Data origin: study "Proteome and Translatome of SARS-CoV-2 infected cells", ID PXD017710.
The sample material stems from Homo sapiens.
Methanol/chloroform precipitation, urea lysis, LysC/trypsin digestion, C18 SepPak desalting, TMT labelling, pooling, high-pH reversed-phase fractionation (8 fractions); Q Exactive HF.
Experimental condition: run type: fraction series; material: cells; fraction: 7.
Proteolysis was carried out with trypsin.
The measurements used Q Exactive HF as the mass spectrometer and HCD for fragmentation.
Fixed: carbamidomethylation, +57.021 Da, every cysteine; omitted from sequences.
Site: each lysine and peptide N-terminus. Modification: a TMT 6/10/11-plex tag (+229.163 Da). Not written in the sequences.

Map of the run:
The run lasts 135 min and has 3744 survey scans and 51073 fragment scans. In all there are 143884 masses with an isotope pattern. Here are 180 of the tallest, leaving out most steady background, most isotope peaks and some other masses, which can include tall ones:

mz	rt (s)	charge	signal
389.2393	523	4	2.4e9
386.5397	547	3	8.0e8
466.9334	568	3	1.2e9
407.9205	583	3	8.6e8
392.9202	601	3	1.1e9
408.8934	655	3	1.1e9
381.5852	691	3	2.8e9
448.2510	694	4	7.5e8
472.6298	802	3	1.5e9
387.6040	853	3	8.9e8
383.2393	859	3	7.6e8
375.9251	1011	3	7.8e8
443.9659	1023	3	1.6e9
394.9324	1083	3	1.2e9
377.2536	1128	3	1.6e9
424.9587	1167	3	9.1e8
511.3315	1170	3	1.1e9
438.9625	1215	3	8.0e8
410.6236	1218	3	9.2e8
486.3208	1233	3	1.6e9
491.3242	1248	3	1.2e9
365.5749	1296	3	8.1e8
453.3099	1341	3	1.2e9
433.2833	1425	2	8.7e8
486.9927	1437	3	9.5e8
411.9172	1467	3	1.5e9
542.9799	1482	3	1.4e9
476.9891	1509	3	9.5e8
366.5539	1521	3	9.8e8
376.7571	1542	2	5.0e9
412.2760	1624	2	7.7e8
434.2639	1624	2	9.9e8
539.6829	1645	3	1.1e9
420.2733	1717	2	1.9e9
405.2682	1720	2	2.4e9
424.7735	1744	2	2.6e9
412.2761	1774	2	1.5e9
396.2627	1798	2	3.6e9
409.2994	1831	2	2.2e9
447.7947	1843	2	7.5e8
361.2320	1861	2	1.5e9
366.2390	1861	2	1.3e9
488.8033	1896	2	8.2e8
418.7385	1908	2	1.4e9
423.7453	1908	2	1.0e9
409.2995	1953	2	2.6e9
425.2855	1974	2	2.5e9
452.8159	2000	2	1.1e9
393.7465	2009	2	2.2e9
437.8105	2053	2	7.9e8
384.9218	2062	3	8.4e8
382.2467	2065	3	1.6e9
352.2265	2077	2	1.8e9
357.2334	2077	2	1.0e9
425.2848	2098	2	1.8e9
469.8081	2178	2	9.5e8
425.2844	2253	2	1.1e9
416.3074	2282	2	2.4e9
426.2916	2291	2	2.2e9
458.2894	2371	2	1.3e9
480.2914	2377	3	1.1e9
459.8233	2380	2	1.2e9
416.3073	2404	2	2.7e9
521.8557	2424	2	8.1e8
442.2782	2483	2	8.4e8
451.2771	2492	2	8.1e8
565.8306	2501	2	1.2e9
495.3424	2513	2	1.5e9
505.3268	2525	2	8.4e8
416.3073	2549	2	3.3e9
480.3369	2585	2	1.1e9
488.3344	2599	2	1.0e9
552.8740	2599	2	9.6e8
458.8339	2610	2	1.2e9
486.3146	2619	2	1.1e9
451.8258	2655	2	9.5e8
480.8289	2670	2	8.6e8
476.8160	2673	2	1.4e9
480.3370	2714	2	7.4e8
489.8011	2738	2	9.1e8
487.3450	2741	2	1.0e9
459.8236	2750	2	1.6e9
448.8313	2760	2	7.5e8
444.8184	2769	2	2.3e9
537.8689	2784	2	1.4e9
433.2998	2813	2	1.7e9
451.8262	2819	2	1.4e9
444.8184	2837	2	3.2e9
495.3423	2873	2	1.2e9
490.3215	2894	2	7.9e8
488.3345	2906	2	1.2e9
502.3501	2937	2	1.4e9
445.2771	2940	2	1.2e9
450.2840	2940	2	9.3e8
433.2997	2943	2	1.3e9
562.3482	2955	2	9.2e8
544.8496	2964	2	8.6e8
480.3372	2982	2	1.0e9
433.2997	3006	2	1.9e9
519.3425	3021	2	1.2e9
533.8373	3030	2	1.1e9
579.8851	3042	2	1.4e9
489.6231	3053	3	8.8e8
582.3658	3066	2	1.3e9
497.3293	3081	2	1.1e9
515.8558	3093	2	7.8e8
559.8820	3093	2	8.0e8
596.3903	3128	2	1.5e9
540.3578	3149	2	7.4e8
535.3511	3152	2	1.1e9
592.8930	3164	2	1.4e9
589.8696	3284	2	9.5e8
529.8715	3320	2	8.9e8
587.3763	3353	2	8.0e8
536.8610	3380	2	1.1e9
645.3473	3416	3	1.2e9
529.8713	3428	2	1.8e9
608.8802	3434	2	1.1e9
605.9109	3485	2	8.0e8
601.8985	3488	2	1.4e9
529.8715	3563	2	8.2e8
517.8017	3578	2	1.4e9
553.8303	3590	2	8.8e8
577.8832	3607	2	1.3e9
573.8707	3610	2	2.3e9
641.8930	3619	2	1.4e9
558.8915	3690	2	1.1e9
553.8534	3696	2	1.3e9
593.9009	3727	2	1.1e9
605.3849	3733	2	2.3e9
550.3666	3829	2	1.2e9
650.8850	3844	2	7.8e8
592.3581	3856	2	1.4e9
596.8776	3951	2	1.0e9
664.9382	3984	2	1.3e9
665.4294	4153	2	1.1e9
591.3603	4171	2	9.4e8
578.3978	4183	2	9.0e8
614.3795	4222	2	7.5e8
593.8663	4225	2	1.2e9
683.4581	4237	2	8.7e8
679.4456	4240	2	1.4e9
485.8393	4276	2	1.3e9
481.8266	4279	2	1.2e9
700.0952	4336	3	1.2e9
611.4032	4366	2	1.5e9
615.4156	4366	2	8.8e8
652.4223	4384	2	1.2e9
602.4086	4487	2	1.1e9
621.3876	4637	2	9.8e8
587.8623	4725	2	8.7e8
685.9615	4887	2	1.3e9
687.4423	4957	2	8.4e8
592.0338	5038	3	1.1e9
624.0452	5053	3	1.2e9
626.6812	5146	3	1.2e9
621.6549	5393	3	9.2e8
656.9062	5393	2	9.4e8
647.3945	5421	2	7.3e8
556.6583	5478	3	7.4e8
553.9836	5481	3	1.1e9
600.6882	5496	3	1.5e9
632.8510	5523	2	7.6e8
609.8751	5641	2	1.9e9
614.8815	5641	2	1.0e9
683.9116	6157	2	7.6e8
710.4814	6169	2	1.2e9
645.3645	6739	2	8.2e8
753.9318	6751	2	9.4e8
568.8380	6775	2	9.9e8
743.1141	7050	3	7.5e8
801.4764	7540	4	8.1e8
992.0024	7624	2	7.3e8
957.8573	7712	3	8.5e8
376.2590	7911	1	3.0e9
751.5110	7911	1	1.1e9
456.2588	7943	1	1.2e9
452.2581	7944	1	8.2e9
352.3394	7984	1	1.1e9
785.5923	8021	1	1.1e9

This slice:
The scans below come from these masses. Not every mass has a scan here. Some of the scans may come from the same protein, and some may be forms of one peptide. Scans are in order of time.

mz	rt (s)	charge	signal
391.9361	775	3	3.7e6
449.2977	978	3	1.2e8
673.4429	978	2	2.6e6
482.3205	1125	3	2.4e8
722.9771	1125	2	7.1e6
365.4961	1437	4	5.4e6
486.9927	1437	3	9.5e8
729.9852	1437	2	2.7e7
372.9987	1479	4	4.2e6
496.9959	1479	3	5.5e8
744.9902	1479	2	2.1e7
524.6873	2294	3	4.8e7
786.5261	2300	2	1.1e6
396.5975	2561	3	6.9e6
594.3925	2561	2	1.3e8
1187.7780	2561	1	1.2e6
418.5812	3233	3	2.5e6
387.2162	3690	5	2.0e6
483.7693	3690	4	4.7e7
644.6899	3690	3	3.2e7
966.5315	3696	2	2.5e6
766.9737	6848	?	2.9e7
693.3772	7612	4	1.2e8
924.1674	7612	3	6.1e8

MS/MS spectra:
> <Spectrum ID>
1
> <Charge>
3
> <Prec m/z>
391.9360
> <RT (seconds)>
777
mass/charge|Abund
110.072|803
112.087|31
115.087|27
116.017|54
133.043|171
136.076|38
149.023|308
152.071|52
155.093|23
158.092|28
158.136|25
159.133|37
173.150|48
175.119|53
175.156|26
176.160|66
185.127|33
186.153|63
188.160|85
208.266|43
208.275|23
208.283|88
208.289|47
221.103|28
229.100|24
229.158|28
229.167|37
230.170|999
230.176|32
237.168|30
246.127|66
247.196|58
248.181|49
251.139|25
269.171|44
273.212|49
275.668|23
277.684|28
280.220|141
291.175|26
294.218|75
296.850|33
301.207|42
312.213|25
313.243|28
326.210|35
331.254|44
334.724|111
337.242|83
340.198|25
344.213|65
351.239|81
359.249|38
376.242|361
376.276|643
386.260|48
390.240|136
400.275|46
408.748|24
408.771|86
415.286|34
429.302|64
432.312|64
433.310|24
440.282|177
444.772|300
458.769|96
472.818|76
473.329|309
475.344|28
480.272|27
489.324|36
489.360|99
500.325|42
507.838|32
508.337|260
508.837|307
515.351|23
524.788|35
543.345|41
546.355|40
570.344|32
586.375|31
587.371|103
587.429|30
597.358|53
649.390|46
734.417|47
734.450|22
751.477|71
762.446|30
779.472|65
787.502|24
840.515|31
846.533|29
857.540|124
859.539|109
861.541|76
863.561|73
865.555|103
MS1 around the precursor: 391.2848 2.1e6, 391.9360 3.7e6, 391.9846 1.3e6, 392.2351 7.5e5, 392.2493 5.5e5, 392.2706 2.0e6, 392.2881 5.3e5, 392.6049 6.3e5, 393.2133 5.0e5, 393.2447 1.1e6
Fragment ions: none made
Top candidate: unknown

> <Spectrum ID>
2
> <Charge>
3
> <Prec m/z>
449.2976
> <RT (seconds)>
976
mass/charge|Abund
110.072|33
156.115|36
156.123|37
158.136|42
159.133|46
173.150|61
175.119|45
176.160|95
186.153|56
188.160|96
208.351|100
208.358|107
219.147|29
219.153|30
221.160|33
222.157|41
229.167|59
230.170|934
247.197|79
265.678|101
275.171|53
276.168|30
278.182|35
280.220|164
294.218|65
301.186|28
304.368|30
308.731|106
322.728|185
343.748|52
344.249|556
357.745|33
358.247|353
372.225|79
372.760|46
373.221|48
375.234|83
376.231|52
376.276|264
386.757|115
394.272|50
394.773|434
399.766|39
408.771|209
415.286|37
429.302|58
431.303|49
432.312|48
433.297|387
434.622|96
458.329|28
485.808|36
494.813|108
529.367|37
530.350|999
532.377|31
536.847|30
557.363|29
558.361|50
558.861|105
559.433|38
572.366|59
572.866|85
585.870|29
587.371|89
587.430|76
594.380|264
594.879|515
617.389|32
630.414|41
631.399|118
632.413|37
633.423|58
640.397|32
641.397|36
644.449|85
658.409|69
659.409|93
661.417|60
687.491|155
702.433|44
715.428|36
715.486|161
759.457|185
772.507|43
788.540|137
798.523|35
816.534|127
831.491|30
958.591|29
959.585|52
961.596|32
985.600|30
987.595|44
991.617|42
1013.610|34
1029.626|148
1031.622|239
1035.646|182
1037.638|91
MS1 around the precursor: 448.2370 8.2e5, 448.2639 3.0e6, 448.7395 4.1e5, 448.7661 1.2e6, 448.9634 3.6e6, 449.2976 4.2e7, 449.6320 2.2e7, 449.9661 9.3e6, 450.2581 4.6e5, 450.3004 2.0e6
Fragment ions: 530.350: y_3; 230.170: cleaved tag; 433.297: y_2; 358.247: b_3++; 376.276: y_1; 408.771: b_4++; 322.728: b_2++; 759.457: y_6; 715.486: b_3; 687.491: a_3; 788.540: a_4; 816.534: b_4; 631.399: y_4; 265.678: y_3++; 644.449: b_2; 587.430: b_1; 294.218: b_1++; 702.433: y_5; 399.766: b_4-H2O++; 559.433: a_1; 415.286: y_2-H2O; 485.808: b_6++; 798.523: b_4-H2O
Top candidate: KGATPGK
Reliability: 99%
Next best: n/a
From: Nucleolin (NCL, P19338)

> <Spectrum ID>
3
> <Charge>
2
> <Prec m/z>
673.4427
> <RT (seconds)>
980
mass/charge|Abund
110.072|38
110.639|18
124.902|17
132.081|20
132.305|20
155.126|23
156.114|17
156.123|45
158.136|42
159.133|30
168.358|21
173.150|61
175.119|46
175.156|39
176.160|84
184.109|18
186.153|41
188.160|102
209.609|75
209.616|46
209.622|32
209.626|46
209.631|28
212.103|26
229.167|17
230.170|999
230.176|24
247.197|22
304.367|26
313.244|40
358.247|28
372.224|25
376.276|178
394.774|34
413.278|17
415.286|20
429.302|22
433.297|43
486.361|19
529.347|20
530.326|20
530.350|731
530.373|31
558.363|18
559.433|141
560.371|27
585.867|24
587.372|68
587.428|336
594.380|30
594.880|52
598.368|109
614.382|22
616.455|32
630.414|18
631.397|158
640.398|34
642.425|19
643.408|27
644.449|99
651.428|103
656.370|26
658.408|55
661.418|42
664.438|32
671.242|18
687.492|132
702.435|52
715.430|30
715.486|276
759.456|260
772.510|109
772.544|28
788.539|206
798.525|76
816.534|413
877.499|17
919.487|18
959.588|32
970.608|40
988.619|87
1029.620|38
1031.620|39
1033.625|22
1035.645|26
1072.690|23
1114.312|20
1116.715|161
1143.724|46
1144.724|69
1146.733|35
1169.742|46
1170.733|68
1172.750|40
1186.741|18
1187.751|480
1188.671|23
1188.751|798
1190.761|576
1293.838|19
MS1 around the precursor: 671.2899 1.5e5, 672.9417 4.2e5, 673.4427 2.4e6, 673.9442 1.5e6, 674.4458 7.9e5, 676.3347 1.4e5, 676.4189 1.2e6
Same neutral mass as scan 2, in a different charge state and at about the same time. Shared peaks include scan 2's b_3, b_4, y_1, y_2, y_3, y_4, y_5 and y_6.
Fragment ions: 230.170: cleaved tag; 530.350: y_3; 816.534: b_4; 587.428: b_1; 715.486: b_3; 759.456: y_6; 788.539: a_4; 376.276: y_1; 631.397: y_4; 559.433: a_1; 687.492: a_3; 644.449: b_2; 798.525: b_4-H2O; 702.435: y_5; 433.297: y_2; 970.608: b_6; 664.438: prec-H2O++; 616.455: a_2; 415.286: y_2-H2O
Top candidate: KGATPGK
Reliability: 99%
Next best: n/a
From: Nucleolin (NCL, P19338)

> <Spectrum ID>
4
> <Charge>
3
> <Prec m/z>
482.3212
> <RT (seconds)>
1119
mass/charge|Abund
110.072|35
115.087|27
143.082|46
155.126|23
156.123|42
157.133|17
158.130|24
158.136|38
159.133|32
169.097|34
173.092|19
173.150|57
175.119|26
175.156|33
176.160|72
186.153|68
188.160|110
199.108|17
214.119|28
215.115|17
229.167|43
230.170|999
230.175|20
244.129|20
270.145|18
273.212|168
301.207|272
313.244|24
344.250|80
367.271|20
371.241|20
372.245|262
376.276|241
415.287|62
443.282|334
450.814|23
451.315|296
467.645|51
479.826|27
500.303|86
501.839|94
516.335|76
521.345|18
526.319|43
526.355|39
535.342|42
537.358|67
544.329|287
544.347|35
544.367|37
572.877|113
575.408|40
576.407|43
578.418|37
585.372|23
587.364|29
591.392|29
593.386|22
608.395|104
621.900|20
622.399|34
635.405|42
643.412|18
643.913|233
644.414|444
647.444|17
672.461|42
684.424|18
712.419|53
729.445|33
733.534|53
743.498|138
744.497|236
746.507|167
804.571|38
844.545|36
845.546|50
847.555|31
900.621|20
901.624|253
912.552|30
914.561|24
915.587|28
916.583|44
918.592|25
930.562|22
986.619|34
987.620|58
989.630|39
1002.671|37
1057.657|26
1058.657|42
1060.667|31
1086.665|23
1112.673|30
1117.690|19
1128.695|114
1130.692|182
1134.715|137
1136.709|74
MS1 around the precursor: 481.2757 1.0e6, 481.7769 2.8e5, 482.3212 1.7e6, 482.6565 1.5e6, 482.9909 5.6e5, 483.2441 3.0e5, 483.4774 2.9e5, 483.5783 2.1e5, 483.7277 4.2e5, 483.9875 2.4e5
Fragment ions: 230.170: cleaved tag; 443.282: b_3; 451.315: y_4++; 544.329: b_4; 301.207: b_1; 372.245: b_2; 901.624: y_4; 376.276: y_1; 273.212: a_1; 572.877: y_7++; 501.839: y_5++; 344.250: a_2; 516.335: a_4; 537.358: y_6++; 415.287: a_3; 733.534: y_2; 712.419: b_6; 526.319: b_4-H2O; 535.342: b_7++; 526.355: internal PAK; 804.571: y_3; 1002.671: y_5; 367.271: y_2++; 244.129: internal AAT; 684.424: a_6; 270.145: internal ATP
Top candidate: AAATPAKK
Reliability: 99%
Next best: n/a
From: Nucleolin (NCL, P19338)

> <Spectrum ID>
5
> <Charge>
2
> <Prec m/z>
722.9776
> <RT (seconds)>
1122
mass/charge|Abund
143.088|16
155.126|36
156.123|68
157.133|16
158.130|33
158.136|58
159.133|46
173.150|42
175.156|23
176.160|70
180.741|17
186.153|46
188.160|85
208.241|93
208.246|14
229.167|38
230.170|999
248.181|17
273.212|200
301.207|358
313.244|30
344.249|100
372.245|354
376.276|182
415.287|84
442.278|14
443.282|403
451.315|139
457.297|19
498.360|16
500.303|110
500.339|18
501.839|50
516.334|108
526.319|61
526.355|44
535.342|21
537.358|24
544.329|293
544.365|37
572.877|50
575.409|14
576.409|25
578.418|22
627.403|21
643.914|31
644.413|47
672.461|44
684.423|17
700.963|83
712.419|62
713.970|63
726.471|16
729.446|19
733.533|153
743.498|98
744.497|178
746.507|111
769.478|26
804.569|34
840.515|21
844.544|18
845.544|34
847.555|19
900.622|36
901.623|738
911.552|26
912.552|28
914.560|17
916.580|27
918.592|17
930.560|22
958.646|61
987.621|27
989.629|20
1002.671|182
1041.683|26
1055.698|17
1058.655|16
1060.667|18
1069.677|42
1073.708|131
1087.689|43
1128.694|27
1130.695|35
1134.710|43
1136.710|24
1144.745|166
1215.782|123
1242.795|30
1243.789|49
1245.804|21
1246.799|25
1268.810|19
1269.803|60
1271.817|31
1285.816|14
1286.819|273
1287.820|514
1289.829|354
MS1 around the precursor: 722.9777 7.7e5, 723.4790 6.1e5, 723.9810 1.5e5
The same neutral mass as scan 4, in a different charge state and at about the same time. Shared peaks include that scan's y_2, y_3, y_4, y_4++, y_5, y_5++, y_6++ and y_7++.
Fragment ions: 230.170: cleaved tag; 901.623: y_4; 443.282: b_3; 301.207: b_1; 372.245: b_2; 544.329: b_4; 273.212: a_1; 376.276: y_1; 1002.671: y_5; 1144.745: y_7; 733.533: y_2; 451.315: y_4++; 1073.708: y_6; 516.334: a_4; 344.249: a_2; 415.287: a_3; 713.970: prec-H2O++; 712.419: b_6; 526.319: b_4-H2O; 572.877: y_7++; 501.839: y_5++; 526.355: internal PAK; 1069.677: b_7; 804.569: y_3; 1041.683: a_7; 537.358: y_6++; 535.342: b_7++; 627.403: internal TPAK; 1055.698: y_6-H2O; 684.423: a_6
Top candidate: AAATPAKK
Reliability: 99%
Next best: n/a
From: Nucleolin (NCL, P19338)

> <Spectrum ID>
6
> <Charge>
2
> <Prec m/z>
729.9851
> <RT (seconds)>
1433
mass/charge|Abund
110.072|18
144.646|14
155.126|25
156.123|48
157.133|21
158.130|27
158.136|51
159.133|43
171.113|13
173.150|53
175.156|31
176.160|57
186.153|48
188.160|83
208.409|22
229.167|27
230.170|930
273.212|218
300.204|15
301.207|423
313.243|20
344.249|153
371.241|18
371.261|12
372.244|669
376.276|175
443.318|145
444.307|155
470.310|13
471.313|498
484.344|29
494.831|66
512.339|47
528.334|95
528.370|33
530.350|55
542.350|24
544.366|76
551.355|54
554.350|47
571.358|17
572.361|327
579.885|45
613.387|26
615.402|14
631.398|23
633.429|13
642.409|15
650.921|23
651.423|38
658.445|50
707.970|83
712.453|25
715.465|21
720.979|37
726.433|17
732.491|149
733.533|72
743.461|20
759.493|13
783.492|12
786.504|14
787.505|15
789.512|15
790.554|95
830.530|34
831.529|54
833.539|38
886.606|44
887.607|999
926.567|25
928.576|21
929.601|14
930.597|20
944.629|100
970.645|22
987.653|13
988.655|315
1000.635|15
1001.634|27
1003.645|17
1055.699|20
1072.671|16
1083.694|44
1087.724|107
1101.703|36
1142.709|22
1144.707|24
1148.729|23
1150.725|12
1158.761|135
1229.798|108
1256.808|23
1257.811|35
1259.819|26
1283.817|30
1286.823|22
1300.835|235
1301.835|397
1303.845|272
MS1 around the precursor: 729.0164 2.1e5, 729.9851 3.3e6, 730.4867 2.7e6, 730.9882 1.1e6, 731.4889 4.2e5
Fragment ions: 887.607: y_4; 230.170: cleaved tag; 372.244: b_2; 471.313: b_3; 301.207: b_1; 572.361: b_4; 988.655: y_5; 273.212: a_1; 376.276: y_1; 444.307: y_4++; 344.249: a_2; 443.318: a_3; 1158.761: y_7; 1087.724: y_6; 790.554: y_3; 544.366: y_6++; 733.533: y_2; 494.831: y_5++; 512.339: internal PGK; 554.350: b_4-H2O; 579.885: y_7++; 1083.694: b_7; 720.979: prec-H2O++; 613.387: internal TPGK; 542.350: b_7++; 970.645: y_5-H2O; 1055.699: a_7; 726.433: b_6; 171.113: internal AV
Top candidate: AAVTPGKK
Reliability: 99%
Next best: n/a
From: Nucleolin (NCL, P19338)

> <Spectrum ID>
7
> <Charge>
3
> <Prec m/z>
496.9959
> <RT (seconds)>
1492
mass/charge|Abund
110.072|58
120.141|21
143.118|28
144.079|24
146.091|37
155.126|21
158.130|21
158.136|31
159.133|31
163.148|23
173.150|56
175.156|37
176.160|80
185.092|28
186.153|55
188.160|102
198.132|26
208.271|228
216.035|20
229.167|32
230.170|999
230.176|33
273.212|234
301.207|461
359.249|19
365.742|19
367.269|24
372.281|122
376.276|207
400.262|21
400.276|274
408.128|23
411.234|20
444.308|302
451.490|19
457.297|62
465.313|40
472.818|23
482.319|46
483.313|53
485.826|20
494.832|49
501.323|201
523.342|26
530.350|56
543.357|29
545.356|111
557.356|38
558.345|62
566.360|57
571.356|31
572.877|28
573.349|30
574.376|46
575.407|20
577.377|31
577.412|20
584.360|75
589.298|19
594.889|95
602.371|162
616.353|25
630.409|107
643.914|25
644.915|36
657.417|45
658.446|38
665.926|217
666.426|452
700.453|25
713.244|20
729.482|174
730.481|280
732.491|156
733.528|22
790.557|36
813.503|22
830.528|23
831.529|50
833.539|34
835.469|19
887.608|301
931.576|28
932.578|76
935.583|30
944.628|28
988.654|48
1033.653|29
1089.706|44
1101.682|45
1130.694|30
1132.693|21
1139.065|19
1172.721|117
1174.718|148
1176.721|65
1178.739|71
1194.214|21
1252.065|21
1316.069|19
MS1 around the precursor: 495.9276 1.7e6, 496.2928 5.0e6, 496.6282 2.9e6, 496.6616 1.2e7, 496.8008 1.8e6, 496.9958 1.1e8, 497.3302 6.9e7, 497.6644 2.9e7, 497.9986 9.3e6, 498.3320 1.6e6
Fragment ions: 230.170: cleaved tag; 301.207: b_1; 444.308: y_4++; 887.608: y_4; 400.276: b_2; 273.212: a_1; 376.276: y_1; 501.323: b_3; 602.371: b_4; 372.281: a_2; 545.356: y_6++; 594.889: y_7++; 584.360: b_4-H2O; 483.313: b_3-H2O; 494.832: y_5++; 988.654: y_5; 574.376: a_4; 1089.706: y_6; 557.356: b_7++; 790.557: y_3; 367.269: y_2++; 733.528: y_2; 485.826: y_5-H2O++; 359.249: y_1-NH3
Top candidate: AVTTPGKK
Reliability: 99%
Next best: n/a
From: Nucleolin (NCL, P19338)

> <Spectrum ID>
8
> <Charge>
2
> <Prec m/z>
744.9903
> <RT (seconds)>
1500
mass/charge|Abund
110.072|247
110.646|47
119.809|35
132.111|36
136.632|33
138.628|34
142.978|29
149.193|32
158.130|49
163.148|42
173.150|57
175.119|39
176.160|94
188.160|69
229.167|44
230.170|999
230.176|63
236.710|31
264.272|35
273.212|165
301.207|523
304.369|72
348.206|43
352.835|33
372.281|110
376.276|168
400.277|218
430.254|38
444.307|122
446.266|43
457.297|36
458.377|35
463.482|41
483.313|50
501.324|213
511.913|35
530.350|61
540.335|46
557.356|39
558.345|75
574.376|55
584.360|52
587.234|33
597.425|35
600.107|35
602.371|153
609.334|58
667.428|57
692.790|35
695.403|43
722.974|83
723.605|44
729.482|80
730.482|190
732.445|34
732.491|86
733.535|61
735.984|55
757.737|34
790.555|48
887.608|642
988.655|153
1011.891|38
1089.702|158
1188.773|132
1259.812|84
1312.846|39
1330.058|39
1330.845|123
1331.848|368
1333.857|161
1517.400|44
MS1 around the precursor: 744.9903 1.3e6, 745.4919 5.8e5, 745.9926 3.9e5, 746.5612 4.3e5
Same neutral mass as scan 7, in a different charge state and at about the same time. Recurring here: scan 7's b_7++, y_1, y_2, y_3, y_4, y_4++, y_5 and y_6.
Fragment ions: 230.170: cleaved tag; 887.608: y_4; 301.207: b_1; 400.277: b_2; 501.324: b_3; 376.276: y_1; 273.212: a_1; 1089.702: y_6; 988.655: y_5; 602.371: b_4; 1188.773: y_7; 444.307: y_4++; 372.281: a_2; 733.535: y_2; 574.376: a_4; 735.984: prec-H2O++; 584.360: b_4-H2O; 483.313: b_3-H2O; 790.555: y_3; 557.356: b_7++
Top candidate: AVTTPGKK
Reliability: 99%
Next best: n/a
From: Nucleolin (NCL, P19338)

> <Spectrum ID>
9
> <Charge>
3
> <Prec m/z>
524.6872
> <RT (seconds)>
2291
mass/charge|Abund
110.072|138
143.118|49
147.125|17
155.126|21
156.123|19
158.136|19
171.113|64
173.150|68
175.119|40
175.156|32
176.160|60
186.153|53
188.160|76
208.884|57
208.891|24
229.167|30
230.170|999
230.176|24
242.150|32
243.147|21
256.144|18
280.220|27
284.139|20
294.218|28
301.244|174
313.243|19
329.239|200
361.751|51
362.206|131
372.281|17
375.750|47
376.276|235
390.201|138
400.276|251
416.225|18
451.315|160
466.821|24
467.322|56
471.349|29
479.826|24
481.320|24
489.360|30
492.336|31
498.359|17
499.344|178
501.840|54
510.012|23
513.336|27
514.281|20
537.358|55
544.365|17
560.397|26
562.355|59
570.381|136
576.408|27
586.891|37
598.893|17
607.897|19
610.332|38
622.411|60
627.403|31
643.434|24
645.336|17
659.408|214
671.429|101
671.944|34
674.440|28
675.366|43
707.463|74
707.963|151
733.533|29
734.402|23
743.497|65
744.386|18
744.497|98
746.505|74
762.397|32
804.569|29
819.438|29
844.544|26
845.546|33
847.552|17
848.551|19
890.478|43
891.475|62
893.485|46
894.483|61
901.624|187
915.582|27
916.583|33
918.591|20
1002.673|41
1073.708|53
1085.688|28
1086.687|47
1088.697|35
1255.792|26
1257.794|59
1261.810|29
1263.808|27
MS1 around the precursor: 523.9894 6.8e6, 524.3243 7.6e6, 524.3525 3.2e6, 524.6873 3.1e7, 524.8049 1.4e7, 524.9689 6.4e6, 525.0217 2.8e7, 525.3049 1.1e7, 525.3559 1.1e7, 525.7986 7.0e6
Fragment ions: 230.170: cleaved tag; 400.276: b_2; 376.276: y_1; 329.239: b_1; 901.624: y_4; 499.344: b_3; 301.244: a_1; 451.315: y_4++; 570.381: b_4; 671.429: b_5; 622.411: y_8++; 537.358: y_6++; 501.840: y_5++; 1073.708: y_6; 1002.673: y_5; 586.891: y_7++; 242.150: internal AVA; 627.403: internal TPAK; 804.569: y_3; 471.349: a_3; 733.533: y_2; 643.434: a_5; 372.281: a_2; 598.893: b_8++
Top candidate: VAVATPAKK
Reliability: 99%
Next best: n/a
From: Nucleolin (NCL, P19338)

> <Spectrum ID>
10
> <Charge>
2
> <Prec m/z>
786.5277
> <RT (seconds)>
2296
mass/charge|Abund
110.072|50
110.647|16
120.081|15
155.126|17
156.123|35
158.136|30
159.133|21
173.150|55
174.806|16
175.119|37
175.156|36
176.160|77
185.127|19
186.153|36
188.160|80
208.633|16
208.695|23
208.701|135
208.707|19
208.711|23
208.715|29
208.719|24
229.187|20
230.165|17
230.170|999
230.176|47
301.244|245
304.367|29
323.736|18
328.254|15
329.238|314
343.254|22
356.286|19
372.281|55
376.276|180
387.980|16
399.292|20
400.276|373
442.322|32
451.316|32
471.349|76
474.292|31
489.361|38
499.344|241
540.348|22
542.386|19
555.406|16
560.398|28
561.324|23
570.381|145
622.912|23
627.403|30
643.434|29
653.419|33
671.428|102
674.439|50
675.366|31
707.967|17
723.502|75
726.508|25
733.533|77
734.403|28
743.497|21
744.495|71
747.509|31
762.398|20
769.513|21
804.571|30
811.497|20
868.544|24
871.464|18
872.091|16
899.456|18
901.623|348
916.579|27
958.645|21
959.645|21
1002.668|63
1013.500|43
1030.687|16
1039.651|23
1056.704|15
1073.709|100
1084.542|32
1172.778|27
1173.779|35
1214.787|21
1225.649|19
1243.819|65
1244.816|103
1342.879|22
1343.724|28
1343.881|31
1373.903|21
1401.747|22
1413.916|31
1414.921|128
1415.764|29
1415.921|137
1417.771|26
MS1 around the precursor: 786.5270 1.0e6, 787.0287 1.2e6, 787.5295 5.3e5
The same neutral mass as scan 9, in a different charge state and at about the same time. Shared peaks include that scan's b_5, y_1, y_2, y_3, y_4, y_4++, y_5 and y_6.
Fragment ions: 230.170: cleaved tag; 400.276: b_2; 901.623: y_4; 329.238: b_1; 301.244: a_1; 499.344: b_3; 376.276: y_1; 570.381: b_4; 671.428: b_5; 1073.709: y_6; 733.533: y_2; 471.349: a_3; 1243.819: y_8; 1002.668: y_5; 372.281: a_2; 1173.779: y_7 iso1; 653.419: b_5-H2O; 451.316: y_4++; 804.571: y_3; 627.403: internal TPAK; 643.434: a_5; 1172.778: y_7; 542.386: a_4
Top candidate: VAVATPAKK
Reliability: 99%
Next best: n/a
From: Nucleolin (NCL, P19338)

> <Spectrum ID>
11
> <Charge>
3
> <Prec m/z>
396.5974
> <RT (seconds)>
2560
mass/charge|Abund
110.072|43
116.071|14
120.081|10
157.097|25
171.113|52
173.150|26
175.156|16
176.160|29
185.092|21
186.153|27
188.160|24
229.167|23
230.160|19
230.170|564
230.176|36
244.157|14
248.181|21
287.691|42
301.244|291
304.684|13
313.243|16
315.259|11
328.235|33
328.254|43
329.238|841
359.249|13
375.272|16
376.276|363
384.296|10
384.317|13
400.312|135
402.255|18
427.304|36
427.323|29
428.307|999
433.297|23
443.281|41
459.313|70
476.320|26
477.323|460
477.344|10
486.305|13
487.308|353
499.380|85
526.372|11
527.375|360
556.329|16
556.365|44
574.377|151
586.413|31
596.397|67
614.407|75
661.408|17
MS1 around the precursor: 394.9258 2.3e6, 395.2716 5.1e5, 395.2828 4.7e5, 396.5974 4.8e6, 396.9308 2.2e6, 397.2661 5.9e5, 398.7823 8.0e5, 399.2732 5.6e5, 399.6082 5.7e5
Fragment ions: 428.307: b_2; 329.238: b_1; 230.170: cleaved tag; 477.323: y_2; 376.276: y_1; 527.375: b_3; 301.244: a_1; 574.377: y_3; 400.312: a_2; 499.380: a_3; 614.407: b_4; 459.313: y_2-H2O; 596.397: b_4-H2O; 556.365: y_3-H2O; 287.691: y_3++; 586.413: a_4; 157.097: internal SP-CO; 185.092: internal SP; 230.160: y_2-H2O++; 661.408: y_4; 359.249: y_1-NH3
Top candidate: VVVSPTK
Reliability: 99%
Next best: n/a
From: Nucleolin (NCL, P19338)

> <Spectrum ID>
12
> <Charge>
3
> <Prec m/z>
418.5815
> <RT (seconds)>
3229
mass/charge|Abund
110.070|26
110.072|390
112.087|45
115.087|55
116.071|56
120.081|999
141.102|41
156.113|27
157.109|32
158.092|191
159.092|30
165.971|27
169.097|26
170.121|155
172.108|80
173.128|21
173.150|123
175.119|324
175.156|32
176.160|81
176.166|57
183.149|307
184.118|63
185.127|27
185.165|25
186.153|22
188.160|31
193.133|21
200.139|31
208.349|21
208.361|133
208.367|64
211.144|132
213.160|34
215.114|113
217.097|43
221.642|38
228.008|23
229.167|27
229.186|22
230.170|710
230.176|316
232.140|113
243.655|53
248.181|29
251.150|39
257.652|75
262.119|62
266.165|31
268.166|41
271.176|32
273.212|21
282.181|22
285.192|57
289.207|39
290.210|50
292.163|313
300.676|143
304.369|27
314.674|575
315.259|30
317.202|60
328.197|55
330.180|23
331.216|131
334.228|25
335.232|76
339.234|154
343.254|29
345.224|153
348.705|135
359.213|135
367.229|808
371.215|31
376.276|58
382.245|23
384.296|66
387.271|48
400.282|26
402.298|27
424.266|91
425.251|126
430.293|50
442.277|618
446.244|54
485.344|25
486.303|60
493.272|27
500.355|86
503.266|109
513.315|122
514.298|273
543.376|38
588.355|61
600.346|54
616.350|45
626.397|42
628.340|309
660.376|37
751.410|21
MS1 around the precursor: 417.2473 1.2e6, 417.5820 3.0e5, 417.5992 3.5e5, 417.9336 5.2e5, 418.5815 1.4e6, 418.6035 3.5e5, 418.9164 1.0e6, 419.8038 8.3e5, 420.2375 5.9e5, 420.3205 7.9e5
Fragment ions: 120.081: imm(F); 367.229: b_1; 230.170: cleaved tag; 442.277: y_4; 314.674: b_3++; 110.072: imm(H); 175.119: y_1; 628.340: b_3; 183.149: internal PL-CO; 514.298: b_2; 158.092: y_1-NH3; 339.234: a_1; 345.224: y_3; 211.144: internal PL; 425.251: y_4-NH3; 513.315: y_5; 215.114: y_2-NH3; 232.140: y_2; 424.266: y_4-H2O; 257.652: b_2++; 184.118: b_1++; 262.119: internal FN; 486.303: a_2; 328.197: y_3-NH3; 600.346: a_3; 112.087: imm(R-NH3); 626.397: y_6; 141.102: internal AP-CO; 268.166: internal PLG; 221.642: y_4++; 157.109: y_1-H2O; 371.215: b_4++; 185.127: internal LA; 169.097: internal AP; 282.181: internal LAP
Top candidate: HFNLAPLGR
Reliability: 99%
Next best: n/a
From: TERF1-interacting nuclear factor 2 (TINF2, Q9BSI4)

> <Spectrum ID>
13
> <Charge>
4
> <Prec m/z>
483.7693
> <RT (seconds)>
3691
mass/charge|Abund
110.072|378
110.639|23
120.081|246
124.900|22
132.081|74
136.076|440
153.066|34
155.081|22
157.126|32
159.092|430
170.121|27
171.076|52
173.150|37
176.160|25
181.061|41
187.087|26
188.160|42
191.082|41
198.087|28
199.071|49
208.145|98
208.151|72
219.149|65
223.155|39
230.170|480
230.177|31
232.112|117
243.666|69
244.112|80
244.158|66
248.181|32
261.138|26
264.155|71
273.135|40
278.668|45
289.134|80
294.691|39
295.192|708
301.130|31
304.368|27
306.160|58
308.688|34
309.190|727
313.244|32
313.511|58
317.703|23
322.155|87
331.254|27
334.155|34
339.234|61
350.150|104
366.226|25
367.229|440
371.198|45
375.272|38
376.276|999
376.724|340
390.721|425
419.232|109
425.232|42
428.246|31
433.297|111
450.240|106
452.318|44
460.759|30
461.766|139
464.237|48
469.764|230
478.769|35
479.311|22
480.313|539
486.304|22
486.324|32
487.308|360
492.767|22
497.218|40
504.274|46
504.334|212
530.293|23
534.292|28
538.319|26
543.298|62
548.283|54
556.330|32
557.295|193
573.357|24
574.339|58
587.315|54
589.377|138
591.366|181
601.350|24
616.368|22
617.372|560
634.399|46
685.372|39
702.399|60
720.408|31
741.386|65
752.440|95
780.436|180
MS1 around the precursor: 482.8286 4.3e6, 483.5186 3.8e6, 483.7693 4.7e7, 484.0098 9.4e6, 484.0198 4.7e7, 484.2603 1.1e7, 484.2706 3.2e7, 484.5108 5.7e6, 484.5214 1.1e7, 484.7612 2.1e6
Fragment ions: 376.276: y_1; 309.190: b_3++; 617.372: b_3; 480.313: b_2; 230.170: cleaved tag; 367.229: b_1; 136.076: imm(Y); 159.092: imm(W); 390.721: b_4++; 110.072: imm(H); 487.308: y_2-NH3; 120.081: imm(F); 504.334: y_2; 557.295: b_6++; 591.366: y_3; 780.436: b_4; 589.377: a_3; 350.150: internal YW; 752.440: a_4; 322.155: internal YW-CO; 244.158: y_2-NH3++; 339.234: a_1; 702.399: y_4-H2O; 574.339: y_3-NH3; 306.160: internal WF-CO; 452.318: a_2; 497.218: internal YWF; 273.135: internal HY-CO; 334.155: internal WF; 486.324: y_2-H2O; 301.130: internal HY; 720.408: y_4; 573.357: y_3-H2O
Top candidate: HLHYWFVESQK
Reliability: 99%
Next best: n/a
From: Lysosomal protective protein (CTSA, P10619)

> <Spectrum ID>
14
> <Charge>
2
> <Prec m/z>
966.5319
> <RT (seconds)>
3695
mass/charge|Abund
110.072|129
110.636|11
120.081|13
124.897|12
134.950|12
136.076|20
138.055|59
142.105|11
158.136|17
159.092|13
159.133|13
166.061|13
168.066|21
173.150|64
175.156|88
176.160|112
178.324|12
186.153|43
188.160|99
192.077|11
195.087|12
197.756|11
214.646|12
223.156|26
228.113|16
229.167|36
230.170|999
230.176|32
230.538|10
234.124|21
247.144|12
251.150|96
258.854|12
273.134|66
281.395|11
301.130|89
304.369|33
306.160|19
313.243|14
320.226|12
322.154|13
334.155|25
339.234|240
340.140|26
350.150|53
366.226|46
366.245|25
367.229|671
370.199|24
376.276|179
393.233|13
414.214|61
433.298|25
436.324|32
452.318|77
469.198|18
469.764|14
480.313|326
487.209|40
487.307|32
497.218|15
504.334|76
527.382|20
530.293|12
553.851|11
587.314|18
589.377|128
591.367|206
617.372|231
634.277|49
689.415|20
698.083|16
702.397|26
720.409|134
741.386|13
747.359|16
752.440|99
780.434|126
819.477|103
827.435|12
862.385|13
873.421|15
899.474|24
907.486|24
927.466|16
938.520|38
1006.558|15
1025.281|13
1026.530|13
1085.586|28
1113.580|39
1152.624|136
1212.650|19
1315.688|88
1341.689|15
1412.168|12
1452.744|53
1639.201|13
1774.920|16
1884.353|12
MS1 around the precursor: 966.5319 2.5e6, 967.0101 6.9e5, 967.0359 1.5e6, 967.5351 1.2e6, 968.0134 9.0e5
Same neutral mass as scan 13, in a different charge state and at about the same time. Recurring here: that scan's b_1, b_2, b_3, b_4, y_1, y_2, y_3 and y_4.
Fragment ions: 230.170: cleaved tag; 367.229: b_1; 480.313: b_2; 339.234: a_1; 617.372: b_3; 591.367: y_3; 376.276: y_1; 1152.624: y_7; 720.409: y_4; 110.072: imm(H); 589.377: a_3; 780.434: b_4; 819.477: y_5; 752.440: a_4; 251.150: internal LH; 301.130: internal HY; 1315.688: y_8; 452.318: a_2; 504.334: y_2; 273.134: internal HY-CO; 414.214: internal LHY; 1452.744: y_9; 350.150: internal YW; 634.277: internal HYWF; 487.209: internal HYW; 1113.580: b_6; 487.307: y_2-NH3; 1085.586: a_6; 702.397: y_4-H2O; 223.156: internal LH-CO; 334.155: internal WF; 136.076: imm(Y); 306.160: internal WF-CO; 1212.650: b_7; 1341.689: b_8; 497.218: internal YWF; 120.081: imm(F); 159.092: imm(W); 322.154: internal YW-CO; 247.144: internal FV
Top candidate: HLHYWFVESQK
Reliability: 99%
Next best: n/a
From: Lysosomal protective protein (CTSA, P10619)
Probable co-eluting peptide: HYGPGWVSMANAGK/2 at m/z 967.01, with 433.298: y_2; 530.293: b_2; 587.314: b_3; 689.415: y_5; 741.386: b_5; 907.486: y_7; 927.466: b_6; 1006.558: y_8; 1026.530: b_7

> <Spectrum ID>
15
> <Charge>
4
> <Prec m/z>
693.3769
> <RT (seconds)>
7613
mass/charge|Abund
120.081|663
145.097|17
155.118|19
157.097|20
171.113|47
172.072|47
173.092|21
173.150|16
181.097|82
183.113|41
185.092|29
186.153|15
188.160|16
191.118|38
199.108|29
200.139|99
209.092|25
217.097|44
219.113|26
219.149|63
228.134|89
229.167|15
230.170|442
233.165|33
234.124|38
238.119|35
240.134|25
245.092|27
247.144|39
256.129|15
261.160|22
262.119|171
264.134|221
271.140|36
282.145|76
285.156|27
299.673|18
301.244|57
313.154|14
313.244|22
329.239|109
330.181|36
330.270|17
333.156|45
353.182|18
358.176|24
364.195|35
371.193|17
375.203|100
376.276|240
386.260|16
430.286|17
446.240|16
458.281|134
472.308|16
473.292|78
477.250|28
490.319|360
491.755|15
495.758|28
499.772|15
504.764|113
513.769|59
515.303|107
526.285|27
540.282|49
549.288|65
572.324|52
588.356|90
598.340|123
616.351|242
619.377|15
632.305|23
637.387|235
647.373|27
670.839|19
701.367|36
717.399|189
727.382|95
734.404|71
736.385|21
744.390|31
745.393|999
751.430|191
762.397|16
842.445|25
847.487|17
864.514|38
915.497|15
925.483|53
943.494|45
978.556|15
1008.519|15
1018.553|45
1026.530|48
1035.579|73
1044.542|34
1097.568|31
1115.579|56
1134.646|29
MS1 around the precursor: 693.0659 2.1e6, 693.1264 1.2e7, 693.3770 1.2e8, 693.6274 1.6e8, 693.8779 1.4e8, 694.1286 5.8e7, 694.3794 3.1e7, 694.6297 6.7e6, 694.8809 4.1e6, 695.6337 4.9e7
Fragment ions: 745.393: b_5; 120.081: imm(F); 230.170: cleaved tag; 490.319: y_2; 616.351: b_4; 376.276: y_1; 637.387: y_3; 751.430: y_4; 717.399: a_5; 262.119: internal FN; 458.281: b_2; 598.340: b_4-H2O; 329.239: b_1; 515.303: b_3; 375.203: internal FNL; 200.139: internal NL-CO; 727.382: b_5-H2O; 588.356: a_4; 228.134: internal NL; 181.097: internal PT-H2O; 473.292: y_2-NH3; 1035.579: y_7; 734.404: y_4-NH3; 219.149: internal FV-CO; 301.244: a_1; 1115.579: b_9; 925.483: b_7-H2O; 1026.530: b_8-H2O; 171.113: internal PT-CO; 172.072: internal GN; 943.494: b_7; 333.156: internal AFN; 1018.553: y_7-NH3; 247.144: internal FV; 191.118: internal AF-CO; 864.514: y_5; 234.124: internal FN-CO; 271.140: internal VGN; 1044.542: b_8; 233.165: internal LF-CO; 1097.568: b_9-H2O; 199.108: internal PT; 1134.646: y_8; 285.156: internal GNL; 219.113: internal AF; 842.445: b_6; 632.305: internal PTTAFN; 261.160: internal LF; 173.092: internal TA; 157.097: internal VG; 430.286: a_2; 847.487: y_5-NH3; 145.097: internal TA-CO; 371.193: internal PTTA; 472.308: y_2-H2O; 446.240: internal AFNL; 619.377: y_3-H2O; 978.556: y_6; 915.497: a_7
Top candidate: VEGTEPTTAFNLFVGNLNFNK
Reliability: 99%
Next best: n/a
From: Nucleolin (NCL, P19338)

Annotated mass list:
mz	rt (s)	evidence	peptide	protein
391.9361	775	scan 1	unassigned	-
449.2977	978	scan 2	KGATPGK	NCL
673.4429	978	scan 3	KGATPGK	NCL
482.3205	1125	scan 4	AAATPAKK	NCL
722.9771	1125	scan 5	AAATPAKK	NCL
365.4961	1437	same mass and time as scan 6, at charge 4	AAVTPGKK	NCL
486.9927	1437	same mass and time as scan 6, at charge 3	AAVTPGKK	NCL
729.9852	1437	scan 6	AAVTPGKK	NCL
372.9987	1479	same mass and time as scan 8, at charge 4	AVTTPGKK	NCL
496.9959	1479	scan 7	AVTTPGKK	NCL
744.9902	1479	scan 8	AVTTPGKK	NCL
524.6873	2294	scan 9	VAVATPAKK	NCL
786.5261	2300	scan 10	VAVATPAKK	NCL
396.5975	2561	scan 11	VVVSPTK	NCL
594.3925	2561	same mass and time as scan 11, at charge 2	VVVSPTK	NCL
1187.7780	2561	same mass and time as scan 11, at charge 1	VVVSPTK	NCL
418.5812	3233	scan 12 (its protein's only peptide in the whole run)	HFNLAPLGR	TINF2 (rests on one peptide)
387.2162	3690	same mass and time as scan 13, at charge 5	HLHYWFVESQK	CTSA
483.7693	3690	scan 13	HLHYWFVESQK	CTSA
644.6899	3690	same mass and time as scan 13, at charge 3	HLHYWFVESQK	CTSA
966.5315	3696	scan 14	HLHYWFVESQK	CTSA
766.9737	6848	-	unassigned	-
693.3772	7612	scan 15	VEGTEPTTAFNLFVGNLNFNK	NCL
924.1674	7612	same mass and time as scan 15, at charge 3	VEGTEPTTAFNLFVGNLNFNK	NCL

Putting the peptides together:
- Scans 2, 3, 4, 5, 6, 7, 8, 9, 10, 11 and 15: 7 peptides of Nucleolin (NCL, P19338). These scans cover residues 64-70, 72-96, 103-116 and 298-318 of its 710 residues.